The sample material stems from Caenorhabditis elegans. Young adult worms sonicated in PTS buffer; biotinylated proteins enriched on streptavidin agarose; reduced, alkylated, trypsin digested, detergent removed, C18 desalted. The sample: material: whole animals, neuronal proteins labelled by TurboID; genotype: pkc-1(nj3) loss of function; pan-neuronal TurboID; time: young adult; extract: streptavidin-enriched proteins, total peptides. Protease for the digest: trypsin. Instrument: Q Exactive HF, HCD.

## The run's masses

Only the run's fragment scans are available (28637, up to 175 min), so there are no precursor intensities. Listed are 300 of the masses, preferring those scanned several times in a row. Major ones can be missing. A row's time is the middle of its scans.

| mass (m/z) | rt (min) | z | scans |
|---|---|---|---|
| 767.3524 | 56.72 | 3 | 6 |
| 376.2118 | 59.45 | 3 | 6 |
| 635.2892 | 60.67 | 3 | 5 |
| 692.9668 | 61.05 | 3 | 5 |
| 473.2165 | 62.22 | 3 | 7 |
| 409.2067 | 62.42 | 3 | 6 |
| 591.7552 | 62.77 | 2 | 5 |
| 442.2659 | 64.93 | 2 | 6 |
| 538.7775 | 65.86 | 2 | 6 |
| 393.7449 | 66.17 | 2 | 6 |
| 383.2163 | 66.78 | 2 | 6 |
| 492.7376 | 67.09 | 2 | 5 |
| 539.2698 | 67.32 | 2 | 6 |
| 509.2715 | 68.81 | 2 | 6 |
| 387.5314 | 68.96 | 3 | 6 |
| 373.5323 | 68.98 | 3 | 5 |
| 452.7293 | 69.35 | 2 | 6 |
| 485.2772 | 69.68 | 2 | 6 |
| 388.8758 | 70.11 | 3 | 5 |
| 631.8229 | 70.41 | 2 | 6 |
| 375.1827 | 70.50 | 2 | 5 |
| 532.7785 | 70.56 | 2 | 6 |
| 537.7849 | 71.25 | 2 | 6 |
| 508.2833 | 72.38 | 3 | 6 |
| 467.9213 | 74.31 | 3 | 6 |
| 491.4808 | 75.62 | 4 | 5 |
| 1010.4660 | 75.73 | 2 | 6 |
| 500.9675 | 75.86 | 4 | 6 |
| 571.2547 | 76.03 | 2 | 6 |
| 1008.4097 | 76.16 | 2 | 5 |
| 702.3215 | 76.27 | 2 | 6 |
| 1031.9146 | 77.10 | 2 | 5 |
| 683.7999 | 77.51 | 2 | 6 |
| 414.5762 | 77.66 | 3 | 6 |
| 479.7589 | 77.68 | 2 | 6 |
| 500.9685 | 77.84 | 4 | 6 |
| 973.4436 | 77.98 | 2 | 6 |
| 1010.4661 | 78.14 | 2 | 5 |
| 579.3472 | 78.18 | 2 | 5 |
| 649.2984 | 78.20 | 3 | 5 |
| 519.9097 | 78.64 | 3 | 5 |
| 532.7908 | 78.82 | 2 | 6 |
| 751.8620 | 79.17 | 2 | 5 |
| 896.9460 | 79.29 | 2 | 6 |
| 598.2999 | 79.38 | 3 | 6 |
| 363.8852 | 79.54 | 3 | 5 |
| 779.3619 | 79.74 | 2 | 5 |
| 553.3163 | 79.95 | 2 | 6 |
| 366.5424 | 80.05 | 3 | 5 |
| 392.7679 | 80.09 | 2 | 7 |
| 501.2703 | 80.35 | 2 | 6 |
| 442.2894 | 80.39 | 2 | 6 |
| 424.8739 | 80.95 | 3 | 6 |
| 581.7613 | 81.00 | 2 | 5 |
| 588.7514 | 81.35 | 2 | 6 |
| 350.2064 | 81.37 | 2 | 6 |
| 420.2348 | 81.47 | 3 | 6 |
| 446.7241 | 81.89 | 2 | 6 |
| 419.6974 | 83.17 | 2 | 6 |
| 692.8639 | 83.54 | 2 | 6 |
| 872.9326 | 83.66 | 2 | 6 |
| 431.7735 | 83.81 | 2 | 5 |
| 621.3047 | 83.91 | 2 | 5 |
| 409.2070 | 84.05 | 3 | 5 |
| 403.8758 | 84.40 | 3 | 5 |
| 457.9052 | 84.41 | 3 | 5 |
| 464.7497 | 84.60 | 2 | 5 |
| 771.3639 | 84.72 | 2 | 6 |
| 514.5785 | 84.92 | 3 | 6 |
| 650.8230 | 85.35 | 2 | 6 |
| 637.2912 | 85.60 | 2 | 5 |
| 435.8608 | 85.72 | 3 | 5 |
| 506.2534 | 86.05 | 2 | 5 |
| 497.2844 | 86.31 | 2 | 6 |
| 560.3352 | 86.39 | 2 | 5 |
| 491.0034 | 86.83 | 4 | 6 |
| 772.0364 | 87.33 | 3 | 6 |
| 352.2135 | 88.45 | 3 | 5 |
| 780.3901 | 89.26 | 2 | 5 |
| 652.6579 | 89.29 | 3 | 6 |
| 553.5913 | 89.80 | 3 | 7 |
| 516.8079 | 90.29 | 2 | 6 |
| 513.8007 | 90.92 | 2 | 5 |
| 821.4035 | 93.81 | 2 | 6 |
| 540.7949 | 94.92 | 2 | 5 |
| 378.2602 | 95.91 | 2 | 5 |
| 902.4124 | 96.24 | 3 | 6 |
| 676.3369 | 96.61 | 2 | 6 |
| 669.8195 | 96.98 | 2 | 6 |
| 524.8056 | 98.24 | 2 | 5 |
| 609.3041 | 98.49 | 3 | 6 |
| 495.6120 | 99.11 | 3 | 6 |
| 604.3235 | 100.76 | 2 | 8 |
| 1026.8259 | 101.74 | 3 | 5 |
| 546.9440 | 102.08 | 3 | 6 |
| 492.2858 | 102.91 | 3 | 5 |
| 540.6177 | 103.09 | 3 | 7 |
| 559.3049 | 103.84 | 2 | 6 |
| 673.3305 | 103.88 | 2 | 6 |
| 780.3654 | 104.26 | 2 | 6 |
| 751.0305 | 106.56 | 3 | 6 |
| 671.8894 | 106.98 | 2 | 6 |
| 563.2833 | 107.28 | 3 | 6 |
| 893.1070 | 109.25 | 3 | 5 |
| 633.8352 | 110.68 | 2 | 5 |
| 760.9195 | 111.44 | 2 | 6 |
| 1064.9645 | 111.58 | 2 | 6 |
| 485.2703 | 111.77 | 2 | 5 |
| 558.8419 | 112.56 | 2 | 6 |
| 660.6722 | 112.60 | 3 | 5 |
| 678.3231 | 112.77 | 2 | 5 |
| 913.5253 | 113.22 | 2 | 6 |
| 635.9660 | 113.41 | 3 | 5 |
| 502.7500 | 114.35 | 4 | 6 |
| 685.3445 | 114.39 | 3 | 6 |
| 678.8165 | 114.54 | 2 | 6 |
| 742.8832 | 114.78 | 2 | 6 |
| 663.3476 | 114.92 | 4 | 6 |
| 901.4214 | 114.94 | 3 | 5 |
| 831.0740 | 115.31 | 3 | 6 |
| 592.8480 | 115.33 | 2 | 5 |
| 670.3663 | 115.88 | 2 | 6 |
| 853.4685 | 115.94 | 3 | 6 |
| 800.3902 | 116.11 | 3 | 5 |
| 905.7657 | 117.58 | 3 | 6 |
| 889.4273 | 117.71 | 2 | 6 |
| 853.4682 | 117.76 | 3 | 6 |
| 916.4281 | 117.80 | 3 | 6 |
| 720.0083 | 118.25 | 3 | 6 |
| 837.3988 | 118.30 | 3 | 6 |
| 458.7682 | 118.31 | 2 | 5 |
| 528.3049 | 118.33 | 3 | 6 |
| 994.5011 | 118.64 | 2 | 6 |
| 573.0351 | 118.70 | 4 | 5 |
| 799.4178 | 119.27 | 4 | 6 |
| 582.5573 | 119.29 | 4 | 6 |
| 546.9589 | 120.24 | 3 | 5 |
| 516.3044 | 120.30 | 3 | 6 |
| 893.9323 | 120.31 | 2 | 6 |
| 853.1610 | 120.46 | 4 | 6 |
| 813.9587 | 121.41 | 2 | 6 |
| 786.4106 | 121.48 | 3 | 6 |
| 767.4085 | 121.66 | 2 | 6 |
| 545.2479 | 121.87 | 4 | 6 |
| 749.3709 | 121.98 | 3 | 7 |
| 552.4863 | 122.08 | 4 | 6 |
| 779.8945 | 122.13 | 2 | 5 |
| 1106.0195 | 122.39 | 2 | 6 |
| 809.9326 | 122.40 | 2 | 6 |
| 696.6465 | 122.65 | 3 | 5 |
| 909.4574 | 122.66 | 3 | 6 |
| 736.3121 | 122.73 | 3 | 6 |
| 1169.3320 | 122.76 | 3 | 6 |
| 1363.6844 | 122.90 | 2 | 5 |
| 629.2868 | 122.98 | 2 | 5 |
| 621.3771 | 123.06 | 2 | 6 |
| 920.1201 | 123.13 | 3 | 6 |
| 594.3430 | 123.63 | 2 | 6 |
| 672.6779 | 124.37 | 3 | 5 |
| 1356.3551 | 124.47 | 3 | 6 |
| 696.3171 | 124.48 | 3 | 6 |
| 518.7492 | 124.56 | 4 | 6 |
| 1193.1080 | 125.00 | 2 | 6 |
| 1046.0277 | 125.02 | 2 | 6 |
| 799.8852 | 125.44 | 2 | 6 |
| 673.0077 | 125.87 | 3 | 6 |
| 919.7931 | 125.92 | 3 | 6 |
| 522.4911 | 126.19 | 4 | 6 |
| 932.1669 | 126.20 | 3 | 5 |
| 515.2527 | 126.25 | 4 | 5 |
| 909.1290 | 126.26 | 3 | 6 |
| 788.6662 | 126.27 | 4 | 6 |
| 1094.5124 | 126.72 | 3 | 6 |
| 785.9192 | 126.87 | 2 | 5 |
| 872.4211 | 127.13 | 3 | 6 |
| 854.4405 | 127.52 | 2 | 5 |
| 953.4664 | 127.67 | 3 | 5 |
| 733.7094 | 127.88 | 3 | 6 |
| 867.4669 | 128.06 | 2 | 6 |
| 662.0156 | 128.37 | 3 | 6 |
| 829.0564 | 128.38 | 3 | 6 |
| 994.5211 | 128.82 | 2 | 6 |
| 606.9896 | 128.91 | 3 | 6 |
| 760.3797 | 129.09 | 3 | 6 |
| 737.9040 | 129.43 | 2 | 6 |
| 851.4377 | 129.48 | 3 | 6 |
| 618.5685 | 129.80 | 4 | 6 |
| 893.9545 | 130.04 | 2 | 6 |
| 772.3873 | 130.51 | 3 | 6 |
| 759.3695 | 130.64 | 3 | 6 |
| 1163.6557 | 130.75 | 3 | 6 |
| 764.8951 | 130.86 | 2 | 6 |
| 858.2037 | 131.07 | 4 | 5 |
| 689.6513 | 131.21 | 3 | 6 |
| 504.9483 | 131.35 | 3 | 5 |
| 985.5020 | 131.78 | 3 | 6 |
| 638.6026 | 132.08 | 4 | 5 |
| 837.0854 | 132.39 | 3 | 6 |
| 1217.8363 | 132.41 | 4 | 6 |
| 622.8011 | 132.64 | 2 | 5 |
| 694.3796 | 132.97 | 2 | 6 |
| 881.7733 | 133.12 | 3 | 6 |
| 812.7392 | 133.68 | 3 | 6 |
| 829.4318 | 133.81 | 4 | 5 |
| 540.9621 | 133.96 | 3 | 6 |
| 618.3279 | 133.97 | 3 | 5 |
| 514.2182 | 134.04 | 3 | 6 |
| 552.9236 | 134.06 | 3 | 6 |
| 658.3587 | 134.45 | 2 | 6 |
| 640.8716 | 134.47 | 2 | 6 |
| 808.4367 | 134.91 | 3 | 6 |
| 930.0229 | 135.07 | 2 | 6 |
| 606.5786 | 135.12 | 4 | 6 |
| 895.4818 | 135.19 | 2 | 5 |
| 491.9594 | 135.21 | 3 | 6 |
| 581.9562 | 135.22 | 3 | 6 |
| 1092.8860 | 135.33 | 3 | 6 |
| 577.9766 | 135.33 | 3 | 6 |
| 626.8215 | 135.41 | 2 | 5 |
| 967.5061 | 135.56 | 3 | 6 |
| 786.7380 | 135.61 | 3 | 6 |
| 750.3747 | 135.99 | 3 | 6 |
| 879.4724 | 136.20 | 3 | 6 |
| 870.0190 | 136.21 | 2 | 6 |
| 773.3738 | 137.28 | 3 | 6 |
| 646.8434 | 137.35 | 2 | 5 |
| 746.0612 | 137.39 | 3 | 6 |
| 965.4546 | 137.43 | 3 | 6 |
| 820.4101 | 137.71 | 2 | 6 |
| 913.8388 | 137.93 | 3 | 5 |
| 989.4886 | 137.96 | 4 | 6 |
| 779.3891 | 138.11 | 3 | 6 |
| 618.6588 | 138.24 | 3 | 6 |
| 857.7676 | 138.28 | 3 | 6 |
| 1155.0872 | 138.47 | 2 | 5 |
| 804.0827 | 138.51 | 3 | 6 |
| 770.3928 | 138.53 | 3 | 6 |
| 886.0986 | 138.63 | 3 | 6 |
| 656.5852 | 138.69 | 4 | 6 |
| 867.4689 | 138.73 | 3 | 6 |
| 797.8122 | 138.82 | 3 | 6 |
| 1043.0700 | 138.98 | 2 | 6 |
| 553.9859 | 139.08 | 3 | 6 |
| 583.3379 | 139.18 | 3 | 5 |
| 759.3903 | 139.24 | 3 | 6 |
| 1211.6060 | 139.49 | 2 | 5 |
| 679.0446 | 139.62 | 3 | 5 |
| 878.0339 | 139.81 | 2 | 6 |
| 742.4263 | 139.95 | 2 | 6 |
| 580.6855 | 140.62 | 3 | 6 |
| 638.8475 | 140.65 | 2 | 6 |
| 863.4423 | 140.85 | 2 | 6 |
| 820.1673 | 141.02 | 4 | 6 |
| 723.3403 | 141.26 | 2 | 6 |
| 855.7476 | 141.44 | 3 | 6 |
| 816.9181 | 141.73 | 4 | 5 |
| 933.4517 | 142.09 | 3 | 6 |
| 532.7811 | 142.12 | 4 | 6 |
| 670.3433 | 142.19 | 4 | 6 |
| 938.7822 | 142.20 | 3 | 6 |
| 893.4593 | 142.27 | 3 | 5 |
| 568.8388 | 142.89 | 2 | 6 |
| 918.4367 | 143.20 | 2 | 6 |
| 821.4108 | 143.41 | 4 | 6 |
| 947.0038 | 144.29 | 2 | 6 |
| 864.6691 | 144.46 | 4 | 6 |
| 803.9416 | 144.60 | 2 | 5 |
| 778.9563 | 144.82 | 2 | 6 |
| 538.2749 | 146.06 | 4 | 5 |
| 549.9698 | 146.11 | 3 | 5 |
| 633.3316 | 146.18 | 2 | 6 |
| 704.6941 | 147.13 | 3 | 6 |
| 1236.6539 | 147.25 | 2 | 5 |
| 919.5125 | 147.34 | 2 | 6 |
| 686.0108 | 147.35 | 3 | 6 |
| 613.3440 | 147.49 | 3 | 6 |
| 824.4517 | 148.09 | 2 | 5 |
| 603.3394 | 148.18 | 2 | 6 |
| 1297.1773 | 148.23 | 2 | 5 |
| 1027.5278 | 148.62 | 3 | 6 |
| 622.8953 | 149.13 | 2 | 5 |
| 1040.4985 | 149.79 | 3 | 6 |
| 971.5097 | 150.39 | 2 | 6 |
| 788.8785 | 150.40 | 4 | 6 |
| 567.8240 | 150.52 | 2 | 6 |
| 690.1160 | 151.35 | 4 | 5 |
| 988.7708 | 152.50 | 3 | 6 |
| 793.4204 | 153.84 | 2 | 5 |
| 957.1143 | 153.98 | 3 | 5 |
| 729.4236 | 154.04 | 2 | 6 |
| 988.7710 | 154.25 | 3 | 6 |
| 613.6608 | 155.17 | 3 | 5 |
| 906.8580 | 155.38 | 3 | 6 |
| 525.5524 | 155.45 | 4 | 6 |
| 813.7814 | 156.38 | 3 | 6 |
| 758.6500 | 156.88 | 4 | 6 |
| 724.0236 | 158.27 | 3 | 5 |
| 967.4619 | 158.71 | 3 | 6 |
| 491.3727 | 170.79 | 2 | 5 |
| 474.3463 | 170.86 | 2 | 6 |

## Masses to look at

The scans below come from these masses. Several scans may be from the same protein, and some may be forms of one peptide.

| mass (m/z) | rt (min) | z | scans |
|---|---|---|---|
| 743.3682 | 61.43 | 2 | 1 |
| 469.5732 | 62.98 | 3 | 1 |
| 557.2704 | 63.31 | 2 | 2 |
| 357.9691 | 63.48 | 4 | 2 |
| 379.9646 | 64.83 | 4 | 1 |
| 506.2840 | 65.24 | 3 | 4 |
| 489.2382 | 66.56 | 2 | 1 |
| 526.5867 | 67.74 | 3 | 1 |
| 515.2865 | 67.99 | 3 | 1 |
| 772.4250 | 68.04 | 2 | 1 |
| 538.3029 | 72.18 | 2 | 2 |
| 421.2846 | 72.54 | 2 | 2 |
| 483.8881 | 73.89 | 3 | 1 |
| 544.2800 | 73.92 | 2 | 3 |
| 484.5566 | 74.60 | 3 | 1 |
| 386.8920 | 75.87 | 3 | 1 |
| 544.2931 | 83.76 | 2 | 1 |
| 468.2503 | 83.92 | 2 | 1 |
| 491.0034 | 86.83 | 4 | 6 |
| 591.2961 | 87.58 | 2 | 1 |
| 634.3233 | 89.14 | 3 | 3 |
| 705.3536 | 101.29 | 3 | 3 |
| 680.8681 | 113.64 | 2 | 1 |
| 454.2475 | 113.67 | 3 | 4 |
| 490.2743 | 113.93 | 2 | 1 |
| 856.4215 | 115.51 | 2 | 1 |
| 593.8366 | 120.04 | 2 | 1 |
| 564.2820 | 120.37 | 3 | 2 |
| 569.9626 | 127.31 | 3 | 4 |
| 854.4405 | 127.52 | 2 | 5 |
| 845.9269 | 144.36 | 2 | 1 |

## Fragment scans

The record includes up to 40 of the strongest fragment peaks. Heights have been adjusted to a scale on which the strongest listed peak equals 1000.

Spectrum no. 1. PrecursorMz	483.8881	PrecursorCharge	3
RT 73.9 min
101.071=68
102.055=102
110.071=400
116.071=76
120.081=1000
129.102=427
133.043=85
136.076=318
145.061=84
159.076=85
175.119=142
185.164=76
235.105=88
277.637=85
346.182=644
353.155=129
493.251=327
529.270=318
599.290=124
Marked peaks: 175.119 = y1, 346.182 = y3, 493.251 = y4, 353.155 = b3, 599.290 = b5, 102.055 = Imm-E, 110.071 = Imm-H, 120.081 = Imm-F
Peptide call: TNHFVEGGDFGNR
Assignment confidence: very likely
Other contenders: nothing close

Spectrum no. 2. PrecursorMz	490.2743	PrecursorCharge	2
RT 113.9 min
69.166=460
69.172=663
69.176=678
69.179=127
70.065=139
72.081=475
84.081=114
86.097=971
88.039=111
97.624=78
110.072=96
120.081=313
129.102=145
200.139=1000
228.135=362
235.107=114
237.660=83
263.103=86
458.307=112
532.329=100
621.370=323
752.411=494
Marked peaks: 458.307 = y4, 621.370 = y5, 752.411 = y6, 228.135 = b2, 200.139 = a2, 86.097 = Imm-L/I
Peptide call: NIMYLLGR
Assignment confidence: very likely
Other contenders: nothing close

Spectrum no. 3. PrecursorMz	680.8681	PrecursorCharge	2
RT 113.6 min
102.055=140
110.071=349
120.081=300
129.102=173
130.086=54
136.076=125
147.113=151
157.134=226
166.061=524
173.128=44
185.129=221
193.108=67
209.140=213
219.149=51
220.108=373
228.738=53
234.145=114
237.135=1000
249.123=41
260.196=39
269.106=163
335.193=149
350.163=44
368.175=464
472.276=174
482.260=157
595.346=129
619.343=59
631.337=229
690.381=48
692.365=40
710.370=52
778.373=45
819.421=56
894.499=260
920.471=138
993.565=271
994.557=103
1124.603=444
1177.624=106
Marked peaks: 147.113 = y1, 234.145 = y2, 335.193 = y3, 482.260 = y4, 595.346 = y5, 710.370 = y6, 894.499 = y8, 993.565 = y9, 1124.603 = y10, 631.337 = y11²⁺, 237.135 = b2, 368.175 = b3, 129.102 = y1-H2O, 130.086 = y1-NH3, 692.365 = y6-H2O, 350.163 = b3-H2O, 209.140 = a2, 249.123 = int(FT), 269.106 = int(HM), 110.071 = Imm-H, 120.081 = Imm-F
Peptide call: VHMVAIDIFTSK
Assignment confidence: near certain
Other contenders: nothing close
Probably co-isolated: LAGSLTEAFPDLK, 2+, precursor 681.37. Ions: 185.129 = b2, 260.196 = y2, 472.276 = y4, 619.343 = y5, 690.381 = y6, 819.421 = y7, 920.471 = y8

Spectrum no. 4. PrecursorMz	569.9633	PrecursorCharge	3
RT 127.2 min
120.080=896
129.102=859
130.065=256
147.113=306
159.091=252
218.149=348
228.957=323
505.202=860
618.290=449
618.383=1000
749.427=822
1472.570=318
Marked peaks: 147.113 = y1, 218.149 = y2, 618.383 = y6, 749.427 = y7, 505.202 = b4, 618.290 = b5, 129.102 = y1-H2O, 120.080 = Imm-F
Peptide call: QDNFIVNQMSSIIAK
Assignment confidence: very likely
Other contenders: nothing close

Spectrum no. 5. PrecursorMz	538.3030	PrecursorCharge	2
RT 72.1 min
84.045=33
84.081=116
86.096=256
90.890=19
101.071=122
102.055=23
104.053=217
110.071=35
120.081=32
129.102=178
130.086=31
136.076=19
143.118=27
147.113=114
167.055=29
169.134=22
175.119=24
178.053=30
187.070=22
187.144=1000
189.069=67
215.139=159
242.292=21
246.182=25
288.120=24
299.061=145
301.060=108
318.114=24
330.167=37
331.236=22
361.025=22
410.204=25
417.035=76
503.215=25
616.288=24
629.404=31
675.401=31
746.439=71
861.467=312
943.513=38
Marked peaks: 147.113 = y1, 246.182 = y2, 675.401 = y6, 746.439 = y7, 861.467 = y8, 215.139 = b2, 330.167 = b3, 129.102 = y1-H2O, 130.086 = y1-NH3, 187.144 = a2, 187.070 = int(DA), 288.120 = int(DAT), 84.045 = Imm-Q-NH3, 84.081 = Imm-K-NH3, 86.096 = Imm-L/I, 101.071 = Imm-Q
Peptide call: TIDATSQIVK
Assignment confidence: near certain
Other contenders: nothing close

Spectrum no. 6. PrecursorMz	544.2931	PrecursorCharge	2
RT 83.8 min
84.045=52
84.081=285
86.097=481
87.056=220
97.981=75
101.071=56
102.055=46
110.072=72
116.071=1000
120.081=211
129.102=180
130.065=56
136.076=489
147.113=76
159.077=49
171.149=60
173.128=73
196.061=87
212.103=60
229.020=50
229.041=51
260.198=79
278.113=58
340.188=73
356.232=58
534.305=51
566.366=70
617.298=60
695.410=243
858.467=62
Marked peaks: 116.071 = y1, 356.232 = b3, 566.366 = b5, 695.410 = b6, 858.467 = b7, 212.103 = y2-H2O, 617.298 = y5-H2O, 278.113 = int(YN), 340.188 = int(PIE), 84.045 = Imm-E-H2O, 84.081 = Imm-K-NH3, 86.097 = Imm-L/I, 87.056 = Imm-N, 102.055 = Imm-E, 136.076 = Imm-Y
Peptide call: KNLPIEYNP
Assignment confidence: near certain
Other contenders: nothing close

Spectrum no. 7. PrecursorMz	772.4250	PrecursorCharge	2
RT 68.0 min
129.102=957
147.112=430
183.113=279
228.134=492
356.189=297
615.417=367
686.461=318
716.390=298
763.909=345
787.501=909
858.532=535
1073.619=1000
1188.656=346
Marked peaks: 147.112 = y1, 615.417 = y6, 787.501 = y8, 858.532 = y9, 1073.619 = y11, 1188.656 = y12, 228.134 = b2, 356.189 = b3, 129.102 = y1-H2O, 763.909 = prec-NH3²⁺
Peptide call: LNQDSQATAGGILKK
Assignment confidence: near certain
Other contenders: nothing close

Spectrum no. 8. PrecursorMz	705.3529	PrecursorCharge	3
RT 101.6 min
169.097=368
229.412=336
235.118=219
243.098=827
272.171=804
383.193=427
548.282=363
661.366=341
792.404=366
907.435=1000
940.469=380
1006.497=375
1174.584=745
Marked peaks: 548.282 = y5, 661.366 = y6, 792.404 = y7, 907.435 = y8, 1006.497 = y9, 1174.584 = y11, 243.098 = b2, 940.469 = b8, 169.097 = int(PA), 235.118 = int(PH), 383.193 = int(PAVD)
Peptide call: (ac)-AEVPHHNIPAVDMLNATSR
Assignment confidence: very likely
Other contenders: nothing close

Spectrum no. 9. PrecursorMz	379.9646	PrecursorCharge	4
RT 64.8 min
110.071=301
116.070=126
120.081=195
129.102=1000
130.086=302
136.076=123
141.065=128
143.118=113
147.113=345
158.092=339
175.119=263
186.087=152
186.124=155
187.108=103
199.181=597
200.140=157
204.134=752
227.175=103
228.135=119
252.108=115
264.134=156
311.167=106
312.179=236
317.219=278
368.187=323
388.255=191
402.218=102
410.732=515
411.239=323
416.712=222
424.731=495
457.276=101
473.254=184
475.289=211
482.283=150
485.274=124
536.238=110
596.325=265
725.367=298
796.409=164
Marked peaks: 147.113 = y1, 204.134 = y2, 317.219 = y3, 388.255 = y4, 475.289 = y5, 200.140 = b2, 311.167 = b5²⁺, 368.187 = b6²⁺, 424.731 = b7²⁺, 473.254 = b8²⁺, 129.102 = y1-H2O, 130.086 = y1-NH3, 186.124 = y2-H2O, 187.108 = y2-NH3, 457.276 = y5-H2O, 228.135 = int(NI), 252.108 = int(HN), 536.238 = int(FHHN), 110.071 = Imm-H, 120.081 = Imm-F
Peptide call: AKFHHNIPPSALGK
Assignment confidence: near certain
Other contenders: nothing close
Probably co-isolated: IINAENAVHR, 3+, precursor 379.54. Ions: 175.119 = y1, 227.175 = b2, 312.179 = y2, 482.283 = y4, 596.325 = y5, 725.367 = y6, 796.409 = y7

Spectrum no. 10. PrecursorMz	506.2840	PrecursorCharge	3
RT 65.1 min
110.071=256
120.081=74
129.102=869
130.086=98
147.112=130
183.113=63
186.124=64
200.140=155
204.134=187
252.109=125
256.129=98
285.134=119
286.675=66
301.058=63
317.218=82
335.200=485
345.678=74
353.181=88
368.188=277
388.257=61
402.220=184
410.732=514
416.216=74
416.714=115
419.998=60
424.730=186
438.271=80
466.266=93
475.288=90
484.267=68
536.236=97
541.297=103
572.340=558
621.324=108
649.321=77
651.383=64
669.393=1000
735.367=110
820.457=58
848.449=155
The same neutral mass as scan 9, at another charge and at about the same time. Shared peaks include that scan's b2, b6²⁺, b7²⁺, y1, y2, y3, y4 and y5.
Marked peaks: 147.112 = y1, 204.134 = y2, 317.218 = y3, 388.257 = y4, 475.288 = y5, 572.340 = y6, 286.675 = y6²⁺, 669.393 = y7, 335.200 = y7²⁺, 200.140 = b2, 484.267 = b4, 621.324 = b5, 735.367 = b6, 368.188 = b6²⁺, 848.449 = b7, 424.730 = b7²⁺, 129.102 = y1-H2O, 130.086 = y1-NH3, 186.124 = y2-H2O, 651.383 = y7-H2O, 183.113 = b2-NH3, 416.216 = b7-NH3²⁺, 820.457 = a7, 252.109 = int(HN), 256.129 = int(PSA), 285.134 = int(FH), 353.181 = int(PPSA), 466.266 = int(PPSAL), 536.236 = int(FHHN), 110.071 = Imm-H, 120.081 = Imm-F
Peptide call: AKFHHNIPPSALGK
Assignment confidence: near certain
Other contenders: nothing close

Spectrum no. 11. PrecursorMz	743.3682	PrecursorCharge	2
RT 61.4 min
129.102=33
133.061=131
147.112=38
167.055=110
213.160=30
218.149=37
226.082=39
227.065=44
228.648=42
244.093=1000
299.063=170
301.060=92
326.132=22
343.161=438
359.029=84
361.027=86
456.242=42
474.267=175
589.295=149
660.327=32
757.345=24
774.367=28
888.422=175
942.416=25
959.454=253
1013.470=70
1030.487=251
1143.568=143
Marked peaks: 147.112 = y1, 218.149 = y2, 474.267 = y5, 589.295 = y6, 660.327 = y7, 774.367 = y8, 888.422 = y9, 959.454 = y10, 1030.487 = y11, 1143.568 = y12, 244.093 = b2, 343.161 = b3, 456.242 = b4, 129.102 = y1-H2O, 757.345 = y8-NH3, 942.416 = y10-NH3, 1013.470 = y11-NH3, 226.082 = b2-H2O, 227.065 = b2-NH3, 326.132 = b3-NH3, 213.160 = int(VL)
Peptide call: DQVLAANNAN(deam)GQAAK
Assignment confidence: near certain
Other contenders: nothing close

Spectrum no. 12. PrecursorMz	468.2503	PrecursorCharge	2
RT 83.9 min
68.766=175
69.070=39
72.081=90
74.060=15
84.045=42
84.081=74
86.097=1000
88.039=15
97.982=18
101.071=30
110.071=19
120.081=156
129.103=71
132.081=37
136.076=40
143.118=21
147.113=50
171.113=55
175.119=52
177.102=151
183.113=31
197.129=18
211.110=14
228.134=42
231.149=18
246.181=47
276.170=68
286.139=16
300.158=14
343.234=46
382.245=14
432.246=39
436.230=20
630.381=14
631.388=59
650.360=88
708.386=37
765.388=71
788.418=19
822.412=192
Marked peaks: 175.119 = y1, 436.230 = y3, 650.360 = y5, 765.388 = y6, 822.412 = y7, 171.113 = b2, 286.139 = b3, 143.118 = a2, 228.134 = int(IN), 74.060 = Imm-T, 86.097 = Imm-L/I, 88.039 = Imm-D, 120.081 = Imm-F
Peptide call: IGDTINFR
Assignment confidence: near certain
Other contenders: nothing close

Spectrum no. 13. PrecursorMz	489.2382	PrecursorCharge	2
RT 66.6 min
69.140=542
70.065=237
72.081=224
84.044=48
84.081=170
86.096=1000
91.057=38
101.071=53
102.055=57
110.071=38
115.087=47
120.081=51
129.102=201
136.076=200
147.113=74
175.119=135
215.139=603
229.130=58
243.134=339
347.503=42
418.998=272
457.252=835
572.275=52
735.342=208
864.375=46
Marked peaks: 175.119 = y1, 457.252 = y4, 229.130 = y4²⁺, 572.275 = y5, 735.342 = y6, 864.375 = y7, 243.134 = b2, 215.139 = a2, 70.065 = Imm-P, 84.044 = Imm-E-H2O, 86.096 = Imm-L/I, 102.055 = Imm-E, 136.076 = Imm-Y
Peptide call: LEYDPANR
Assignment confidence: near certain
Other contenders: nothing close

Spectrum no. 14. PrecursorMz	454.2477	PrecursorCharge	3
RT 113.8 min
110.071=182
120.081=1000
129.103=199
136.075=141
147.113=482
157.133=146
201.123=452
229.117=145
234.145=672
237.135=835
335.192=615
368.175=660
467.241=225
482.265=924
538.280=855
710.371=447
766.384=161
Same neutral mass as scan 3, in a different charge state and at about the same time. Shared peaks include that scan's b2, b3, y1, y2, y3, y4 and y6.
Marked peaks: 147.113 = y1, 234.145 = y2, 335.192 = y3, 482.265 = y4, 710.371 = y6, 237.135 = b2, 368.175 = b3, 467.241 = b4, 538.280 = b5, 766.384 = b7, 129.103 = y1-H2O, 201.123 = int(ID-CO), 229.117 = int(ID), 110.071 = Imm-H, 120.081 = Imm-F
Peptide call: VHMVAIDIFTSK
Assignment confidence: near certain
Other contenders: nothing close

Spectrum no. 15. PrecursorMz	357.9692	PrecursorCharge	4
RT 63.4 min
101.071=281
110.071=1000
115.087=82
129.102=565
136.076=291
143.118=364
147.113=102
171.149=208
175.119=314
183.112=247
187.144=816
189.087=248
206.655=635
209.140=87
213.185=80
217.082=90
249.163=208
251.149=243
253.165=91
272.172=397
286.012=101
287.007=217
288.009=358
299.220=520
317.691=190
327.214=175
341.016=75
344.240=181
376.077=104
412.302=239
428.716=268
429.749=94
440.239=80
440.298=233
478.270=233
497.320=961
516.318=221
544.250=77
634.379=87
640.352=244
Marked peaks: 175.119 = y1, 272.172 = y2, 497.320 = y4, 249.163 = y4²⁺, 634.379 = y5, 317.691 = y5²⁺, 327.214 = b3, 440.298 = b4, 429.749 = y7-NH3²⁺, 253.165 = b2-NH3, 299.220 = a3, 412.302 = a4, 101.071 = Imm-Q, 110.071 = Imm-H
Peptide call: IRGINQLHPKPR
Assignment confidence: near certain
Other contenders: nothing close

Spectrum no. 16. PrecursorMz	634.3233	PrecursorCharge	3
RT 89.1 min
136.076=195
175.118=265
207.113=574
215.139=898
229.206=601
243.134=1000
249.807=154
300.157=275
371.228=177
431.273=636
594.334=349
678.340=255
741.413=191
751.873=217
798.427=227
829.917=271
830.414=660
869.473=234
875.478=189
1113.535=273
Marked peaks: 175.118 = y1, 431.273 = y4, 594.334 = y5, 741.413 = y6, 798.427 = y7, 869.473 = y8, 1113.535 = y10, 678.340 = y12²⁺, 751.873 = y13²⁺, 829.917 = y15²⁺, 243.134 = b2, 300.157 = b3, 215.139 = a2, 136.076 = Imm-Y
Peptide call: LEGVFNKEDAGFYAGKR
Assignment confidence: near certain
Other contenders: nothing close

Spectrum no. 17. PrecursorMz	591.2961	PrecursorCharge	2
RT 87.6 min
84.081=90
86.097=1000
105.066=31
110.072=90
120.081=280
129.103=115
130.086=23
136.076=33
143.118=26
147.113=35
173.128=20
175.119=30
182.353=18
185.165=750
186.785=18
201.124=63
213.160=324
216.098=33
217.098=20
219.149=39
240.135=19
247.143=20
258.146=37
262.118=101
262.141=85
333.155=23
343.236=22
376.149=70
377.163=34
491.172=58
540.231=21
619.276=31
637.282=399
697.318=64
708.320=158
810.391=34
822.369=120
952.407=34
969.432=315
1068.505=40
Marked peaks: 147.113 = y1, 262.141 = y2, 377.163 = y3, 540.231 = y4, 637.282 = y5, 708.320 = y6, 822.369 = y7, 969.432 = y8, 1068.505 = y9, 213.160 = b2, 129.103 = y1-H2O, 130.086 = y1-NH3, 619.276 = y5-H2O, 952.407 = y8-NH3, 185.165 = a2, 219.149 = int(VF-CO), 247.143 = int(VF), 262.118 = int(FN), 333.155 = int(FNA), 376.149 = int(PYD), 84.081 = Imm-K-NH3, 86.097 = Imm-L/I, 120.081 = Imm-F, 136.076 = Imm-Y
Peptide call: IVFNAPYDDK
Assignment confidence: near certain
Other contenders: nothing close

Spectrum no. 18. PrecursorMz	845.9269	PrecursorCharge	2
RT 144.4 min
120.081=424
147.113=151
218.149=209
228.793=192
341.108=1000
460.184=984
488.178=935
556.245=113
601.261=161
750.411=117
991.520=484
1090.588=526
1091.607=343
Compared with scan 4, the neutral mass is about 17.03 Da lighter. The peaks in common include that scan's y1 and y2. Moved by the same mass: that scan's b4 to 488.178, b5 to 601.261.
Marked peaks: 147.113 = y1, 218.149 = y2, 991.520 = y9, 1090.588 = y10, 341.108 = b3, 488.178 = b4, 601.261 = b5, 460.184 = a4, 120.081 = Imm-F
Peptide call: (pyro)-QDNFIVNQMSSIIAK
Assignment confidence: very likely
Other contenders: nothing close

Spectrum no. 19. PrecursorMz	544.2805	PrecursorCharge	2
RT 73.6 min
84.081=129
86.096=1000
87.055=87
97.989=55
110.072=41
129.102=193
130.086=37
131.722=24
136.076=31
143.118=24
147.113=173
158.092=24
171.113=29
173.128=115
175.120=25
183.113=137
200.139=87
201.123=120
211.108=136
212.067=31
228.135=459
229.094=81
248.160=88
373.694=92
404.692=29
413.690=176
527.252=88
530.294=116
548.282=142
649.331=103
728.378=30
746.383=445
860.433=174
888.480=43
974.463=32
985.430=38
Marked peaks: 147.113 = y1, 248.160 = y2, 548.282 = y5, 649.331 = y6, 746.383 = y7, 373.694 = y7²⁺, 860.433 = y8, 974.463 = y9, 228.135 = b2, 129.102 = y1-H2O, 130.086 = y1-NH3, 728.378 = y7-H2O, 211.108 = b2-NH3, 200.139 = a2, 229.094 = int(NN), 84.081 = Imm-K-NH3, 86.096 = Imm-L/I, 87.055 = Imm-N
Peptide call: LNNPTGGWTK
Assignment confidence: near certain
Other contenders: nothing close

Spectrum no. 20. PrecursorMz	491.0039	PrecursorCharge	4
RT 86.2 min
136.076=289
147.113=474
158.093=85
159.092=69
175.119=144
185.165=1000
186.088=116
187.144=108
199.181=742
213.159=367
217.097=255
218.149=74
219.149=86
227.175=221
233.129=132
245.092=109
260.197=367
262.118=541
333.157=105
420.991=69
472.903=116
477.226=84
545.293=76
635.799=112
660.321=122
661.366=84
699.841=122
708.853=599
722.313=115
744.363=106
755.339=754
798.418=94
Marked peaks: 147.113 = y1, 260.197 = y2, 661.366 = y5, 798.418 = y6, 660.321 = y10²⁺, 708.853 = y11²⁺, 472.903 = y11³⁺, 744.363 = y12²⁺, 213.159 = b2, 699.841 = y11-H2O²⁺, 185.165 = a2, 158.093 = int(NA-CO), 186.088 = int(NA), 262.118 = int(FN), 333.157 = int(FNA), 136.076 = Imm-Y
Peptide call: IVFNAPYDDKHTYHIK
Assignment confidence: near certain
Other contenders: nothing close

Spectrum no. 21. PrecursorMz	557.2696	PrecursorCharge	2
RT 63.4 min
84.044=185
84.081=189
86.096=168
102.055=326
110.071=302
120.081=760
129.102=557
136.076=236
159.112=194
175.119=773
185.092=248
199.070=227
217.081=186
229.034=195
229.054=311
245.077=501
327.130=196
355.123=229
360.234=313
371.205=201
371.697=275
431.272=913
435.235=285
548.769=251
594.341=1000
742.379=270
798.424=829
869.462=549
Compared with scan 16, this peptide measures about 787.42 Da lighter. The peaks in common include that scan's y1, y4, y7 and y8.
Marked peaks: 175.119 = y1, 360.234 = y3, 431.272 = y4, 371.205 = y6²⁺, 798.424 = y7, 869.462 = y8, 435.235 = y8²⁺, 245.077 = b2, 355.123 = b4-H2O, 102.055 = a1, 217.081 = a2, 84.044 = Imm-E-H2O, 84.081 = Imm-K-NH3, 120.081 = Imm-F, 136.076 = Imm-Y
Peptide call: EDAGFYAGKR
Assignment confidence: near certain
Other contenders: nothing close

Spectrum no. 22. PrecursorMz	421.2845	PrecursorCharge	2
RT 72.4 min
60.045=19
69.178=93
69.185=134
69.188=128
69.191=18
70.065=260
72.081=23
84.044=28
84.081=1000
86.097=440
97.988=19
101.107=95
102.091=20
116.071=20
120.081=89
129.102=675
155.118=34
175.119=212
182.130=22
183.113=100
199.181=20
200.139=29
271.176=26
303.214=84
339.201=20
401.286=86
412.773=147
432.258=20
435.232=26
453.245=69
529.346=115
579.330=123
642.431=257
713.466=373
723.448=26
Marked peaks: 175.119 = y1, 401.286 = y3, 529.346 = y4, 642.431 = y5, 713.466 = y6, 200.139 = b2, 271.176 = y2-NH3, 182.130 = b2-H2O, 183.113 = b2-NH3, 101.107 = a1, 412.773 = prec-NH3²⁺, 84.044 = Imm-Q-NH3, 84.081 = Imm-K-NH3, 86.097 = Imm-L/I
Peptide call: KALQILR
Assignment confidence: near certain
Other contenders: nothing close

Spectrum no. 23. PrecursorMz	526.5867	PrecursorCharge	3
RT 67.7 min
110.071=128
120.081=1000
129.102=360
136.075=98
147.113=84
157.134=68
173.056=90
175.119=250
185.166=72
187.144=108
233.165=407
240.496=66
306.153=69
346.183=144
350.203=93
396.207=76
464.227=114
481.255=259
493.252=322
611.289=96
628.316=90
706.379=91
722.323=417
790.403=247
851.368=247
Compared with scan 1, this peptide measures about 128.10 Da heavier. Shared peaks include scan 1's y1, y3 and y4. Shifted by that mass: that scan's b3 to 481.255 (b4 here).
Marked peaks: 175.119 = y1, 346.183 = y3, 493.252 = y4, 722.323 = y7, 851.368 = y8, 481.255 = b4, 628.316 = b5, 464.227 = b4-NH3, 611.289 = b5-NH3, 306.153 = b5-NH3²⁺, 173.056 = int(GD), 110.071 = Imm-H, 120.081 = Imm-F
Peptide call: KTNHFVEGGDFGNR
Assignment confidence: near certain
Other contenders: nothing close

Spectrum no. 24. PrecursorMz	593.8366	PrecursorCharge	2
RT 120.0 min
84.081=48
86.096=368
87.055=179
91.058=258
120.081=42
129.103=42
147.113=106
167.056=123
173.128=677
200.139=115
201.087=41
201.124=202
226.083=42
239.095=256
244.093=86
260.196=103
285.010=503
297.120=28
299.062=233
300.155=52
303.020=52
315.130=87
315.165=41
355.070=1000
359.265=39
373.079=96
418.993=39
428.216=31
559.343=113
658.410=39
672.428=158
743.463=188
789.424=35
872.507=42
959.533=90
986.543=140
Marked peaks: 147.113 = y1, 260.196 = y2, 359.265 = y3, 559.343 = y5, 672.428 = y6, 743.463 = y7, 872.507 = y8, 986.543 = y9, 201.124 = b2, 315.165 = b3, 129.103 = y1-H2O, 173.128 = a2, 297.120 = int(NEA-H2O), 300.155 = int(AEV), 315.130 = int(NEA), 428.216 = int(LNEA), 84.081 = Imm-K-NH3, 86.096 = Imm-L/I, 87.055 = Imm-N
Peptide call: SLNEAIAEVLK
Assignment confidence: near certain
Other contenders: nothing close

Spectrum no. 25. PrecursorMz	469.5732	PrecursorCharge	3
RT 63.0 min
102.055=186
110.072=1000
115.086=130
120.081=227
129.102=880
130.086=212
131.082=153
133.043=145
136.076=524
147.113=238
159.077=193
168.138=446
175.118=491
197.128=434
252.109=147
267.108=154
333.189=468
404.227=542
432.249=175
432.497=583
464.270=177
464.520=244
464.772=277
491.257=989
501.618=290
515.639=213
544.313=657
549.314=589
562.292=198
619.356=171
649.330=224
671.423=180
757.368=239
Marked peaks: 175.118 = y1, 333.189 = y3, 404.227 = y4, 491.257 = y5, 562.292 = y6, 649.330 = y7, 133.043 = Imm-C(cam)
Peptide call: IKDALGC(cam)SASASAR
Assignment confidence: very likely
Other contenders: nothing close

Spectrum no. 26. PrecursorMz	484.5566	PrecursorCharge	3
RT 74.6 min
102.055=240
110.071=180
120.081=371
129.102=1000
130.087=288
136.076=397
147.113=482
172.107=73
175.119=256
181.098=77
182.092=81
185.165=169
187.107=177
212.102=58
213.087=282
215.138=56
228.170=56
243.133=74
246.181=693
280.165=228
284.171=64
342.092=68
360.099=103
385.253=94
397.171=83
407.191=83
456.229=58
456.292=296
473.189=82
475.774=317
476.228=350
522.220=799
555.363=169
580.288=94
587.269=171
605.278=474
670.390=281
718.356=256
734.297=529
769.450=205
Marked peaks: 147.113 = y1, 246.181 = y2, 476.228 = y4, 605.278 = y5, 718.356 = y6, 407.191 = b3, 522.220 = b4, 734.297 = b6, 129.102 = y1-H2O, 130.087 = y1-NH3, 228.170 = y2-H2O, 587.269 = y5-H2O, 213.087 = int(DP), 215.138 = int(LE-CO), 243.133 = int(LE), 473.189 = int(DLED), 102.055 = Imm-E, 136.076 = Imm-Y
Peptide call: KYDDPDLEDDVK
Assignment confidence: near certain
Other contenders: nothing close

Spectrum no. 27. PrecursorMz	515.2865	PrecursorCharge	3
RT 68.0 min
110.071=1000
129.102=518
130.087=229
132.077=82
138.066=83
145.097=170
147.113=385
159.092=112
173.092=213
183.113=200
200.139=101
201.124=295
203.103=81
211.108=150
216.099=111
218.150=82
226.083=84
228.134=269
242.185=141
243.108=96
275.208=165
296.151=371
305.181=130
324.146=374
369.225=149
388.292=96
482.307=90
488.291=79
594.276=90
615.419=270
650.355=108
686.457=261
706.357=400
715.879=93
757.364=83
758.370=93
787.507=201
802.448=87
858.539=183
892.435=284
The same neutral mass as scan 7, at another charge and at about the same time. Recurring here: scan 7's b2, y1, y6, y8 and y9.
Marked peaks: 147.113 = y1, 275.208 = y2, 388.292 = y3, 615.419 = y6, 686.457 = y7, 787.507 = y8, 858.539 = y9, 715.879 = y14²⁺, 228.134 = b2, 129.102 = y1-H2O, 130.087 = y1-NH3, 650.355 = y13-NH3²⁺, 211.108 = b2-NH3, 200.139 = a2
Peptide call: LNQDSQATAGGILKK
Assignment confidence: near certain
Other contenders: nothing close

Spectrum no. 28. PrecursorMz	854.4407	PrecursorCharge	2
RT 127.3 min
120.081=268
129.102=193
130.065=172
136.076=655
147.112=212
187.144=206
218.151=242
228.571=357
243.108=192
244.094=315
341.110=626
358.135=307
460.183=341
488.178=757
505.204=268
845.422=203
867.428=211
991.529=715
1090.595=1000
Same neutral mass as scan 4, at another charge and at about the same time. The peaks in common include scan 4's b4, y1 and y2.
Marked peaks: 147.112 = y1, 218.151 = y2, 991.529 = y9, 1090.595 = y10, 244.094 = b2, 358.135 = b3, 505.204 = b4, 129.102 = y1-H2O, 341.110 = b3-NH3, 488.178 = b4-NH3, 845.422 = prec-H2O²⁺, 243.108 = int(NQ), 120.081 = Imm-F
Peptide call: QDNFIVNQMSSIIAK
Assignment confidence: near certain
Other contenders: nothing close

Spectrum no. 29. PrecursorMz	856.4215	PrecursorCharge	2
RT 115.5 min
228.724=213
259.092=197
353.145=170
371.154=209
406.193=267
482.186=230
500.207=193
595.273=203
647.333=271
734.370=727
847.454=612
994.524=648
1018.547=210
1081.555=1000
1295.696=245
Marked peaks: 406.193 = y4, 647.333 = y7, 734.370 = y8, 847.454 = y9, 994.524 = y10, 1081.555 = y11, 1295.696 = y13, 259.092 = b2, 500.207 = b5-H2O
Peptide call: EESATLSFISAGIDGSK
Assignment confidence: near certain
Other contenders: nothing close

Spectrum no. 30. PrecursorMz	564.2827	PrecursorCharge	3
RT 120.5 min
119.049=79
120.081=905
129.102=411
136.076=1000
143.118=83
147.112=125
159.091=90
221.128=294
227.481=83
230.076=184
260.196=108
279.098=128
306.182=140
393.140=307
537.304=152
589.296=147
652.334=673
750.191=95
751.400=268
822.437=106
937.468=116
Marked peaks: 147.112 = y1, 260.196 = y2, 537.304 = y4, 652.334 = y5, 751.400 = y6, 822.437 = y7, 937.468 = y8, 279.098 = b2, 129.102 = y1-H2O, 589.296 = b5-H2O, 230.076 = int(DN), 393.140 = int(DNY), 120.081 = Imm-F, 136.076 = Imm-Y
Peptide call: YDKTVFDAVDNYLK
Assignment confidence: near certain
Other contenders: nothing close

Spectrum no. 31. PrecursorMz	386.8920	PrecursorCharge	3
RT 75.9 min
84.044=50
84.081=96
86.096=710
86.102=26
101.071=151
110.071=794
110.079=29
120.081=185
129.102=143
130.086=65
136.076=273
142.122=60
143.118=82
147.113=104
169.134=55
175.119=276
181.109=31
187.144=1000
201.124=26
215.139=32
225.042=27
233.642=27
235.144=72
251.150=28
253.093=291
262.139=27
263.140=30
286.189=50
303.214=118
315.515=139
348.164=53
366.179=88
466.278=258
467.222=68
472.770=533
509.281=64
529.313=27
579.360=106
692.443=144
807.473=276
Marked peaks: 175.119 = y1, 303.214 = y2, 466.278 = y3, 233.642 = y3²⁺, 579.360 = y4, 692.443 = y5, 807.473 = y6, 472.770 = y7²⁺, 315.515 = y7³⁺, 529.313 = y8²⁺, 215.139 = b2, 467.222 = b4, 286.189 = y2-NH3, 187.144 = a2, 251.150 = int(IH), 253.093 = int(HD), 366.179 = int(IHD), 84.081 = Imm-K-NH3, 86.096 = Imm-L/I, 110.071 = Imm-H, 136.076 = Imm-Y
Peptide call: TIHDLLYKR
Assignment confidence: near certain
Other contenders: nothing close

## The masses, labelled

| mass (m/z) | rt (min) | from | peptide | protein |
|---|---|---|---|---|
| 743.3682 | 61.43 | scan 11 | DQVLAANNAN(deam)GQAAK | vha-15 |
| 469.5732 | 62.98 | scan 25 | IKDALGC(cam)SASASAR | npp-8 |
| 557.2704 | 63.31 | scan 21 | EDAGFYAGKR | rpl-35A |
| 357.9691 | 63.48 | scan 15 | IRGINQLHPKPR | rpl-7 |
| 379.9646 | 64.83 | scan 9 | AKFHHNIPPSALGK | rpl-35A |
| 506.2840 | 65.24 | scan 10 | AKFHHNIPPSALGK | rpl-35A |
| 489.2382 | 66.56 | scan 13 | LEYDPANR | hpo-19 |
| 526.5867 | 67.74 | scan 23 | KTNHFVEGGDFGNR | rpl-7 |
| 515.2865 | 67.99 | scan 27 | LNQDSQATAGGILKK | F01G4.6 |
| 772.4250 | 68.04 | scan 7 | LNQDSQATAGGILKK | F01G4.6 |
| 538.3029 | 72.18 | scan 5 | TIDATSQIVK | ribo-1 |
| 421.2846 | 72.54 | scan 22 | KALQILR | rpl-7 |
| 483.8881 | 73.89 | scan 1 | TNHFVEGGDFGNR | rpl-7 |
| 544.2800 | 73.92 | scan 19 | LNNPTGGWTK | rpl-7 |
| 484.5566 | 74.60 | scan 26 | KYDDPDLEDDVK | vha-15 |
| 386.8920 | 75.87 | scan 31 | TIHDLLYKR | rpl-7 |
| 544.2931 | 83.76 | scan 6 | KNLPIEYNP | msp-49 (or a close relative) |
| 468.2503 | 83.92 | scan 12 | IGDTINFR | hpo-19 |
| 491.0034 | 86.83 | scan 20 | IVFNAPYDDKHTYHIK | msp-49 (or a close relative) |
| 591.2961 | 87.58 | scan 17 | IVFNAPYDDK | msp-49 (or a close relative) |
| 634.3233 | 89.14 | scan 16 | LEGVFNKEDAGFYAGKR | rpl-35A |
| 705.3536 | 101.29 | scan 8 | (ac)-AEVPHHNIPAVDMLNATSR | vha-15 |
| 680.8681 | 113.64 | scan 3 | VHMVAIDIFTSK | iff-2 |
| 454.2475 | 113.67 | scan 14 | VHMVAIDIFTSK | iff-2 |
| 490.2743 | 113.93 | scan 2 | NIMYLLGR | npp-8 |
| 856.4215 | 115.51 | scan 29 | EESATLSFISAGIDGSK | ribo-1 |
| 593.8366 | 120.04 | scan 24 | SLNEAIAEVLK | rpl-10a |
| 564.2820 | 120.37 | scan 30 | YDKTVFDAVDNYLK | ribo-1 |
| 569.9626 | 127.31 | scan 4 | QDNFIVNQMSSIIAK | vha-15 |
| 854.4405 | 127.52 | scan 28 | QDNFIVNQMSSIIAK | vha-15 |
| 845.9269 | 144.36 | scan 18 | (pyro)-QDNFIVNQMSSIIAK | vha-15 |

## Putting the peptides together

- Scans 1, 15, 19, 22, 23 and 31: 6 peptides of Large ribosomal subunit protein uL30 (rpl-7, O01802). These scans cover residues 91-109, 145-153 and 209-232 of its 244 residues.
- Scans 2 and 25: 2 peptides of Nucleoporin_N domain-containing protein (npp-8, Q95Y15). These scans cover residues 260-267 and 1094-1107 of its 1340 residues.
- Scans 4, 8, 11, 18, 26 and 28: 4 peptides of Probable V-type proton ATPase subunit H 2 (vha-15, Q22494). These scans cover residues 2-20, 65-79, 137-151 and 312-323 of its 470 residues.
- Scans 5, 29 and 30: 3 peptides of Dolichyl-diphosphooligosaccharide--protein glycosyltransferase subunit 1 (ribo-1, Q9GZH4). These scans cover residues 27-36, 61-77 and 538-551 of its 586 residues.
- Scans 6, 17 and 20: 3 peptides of Major sperm protein 49 (msp-49, Q18461). These scans cover residues 18-33 and 119-127 of its 127 residues. Each could also come from a close relative.
- Scans 9, 10, 16 and 21: 3 peptides of Large ribosomal subunit protein eL33 (rpl-35A, P49180). These scans cover residues 43-59 and 100-113 of its 124 residues.
- Scans 12 and 13: 2 peptides of NADH-cytochrome b5 reductase (hpo-19, O16521). These scans cover residues 144-151 and 299-306 of its 309 residues.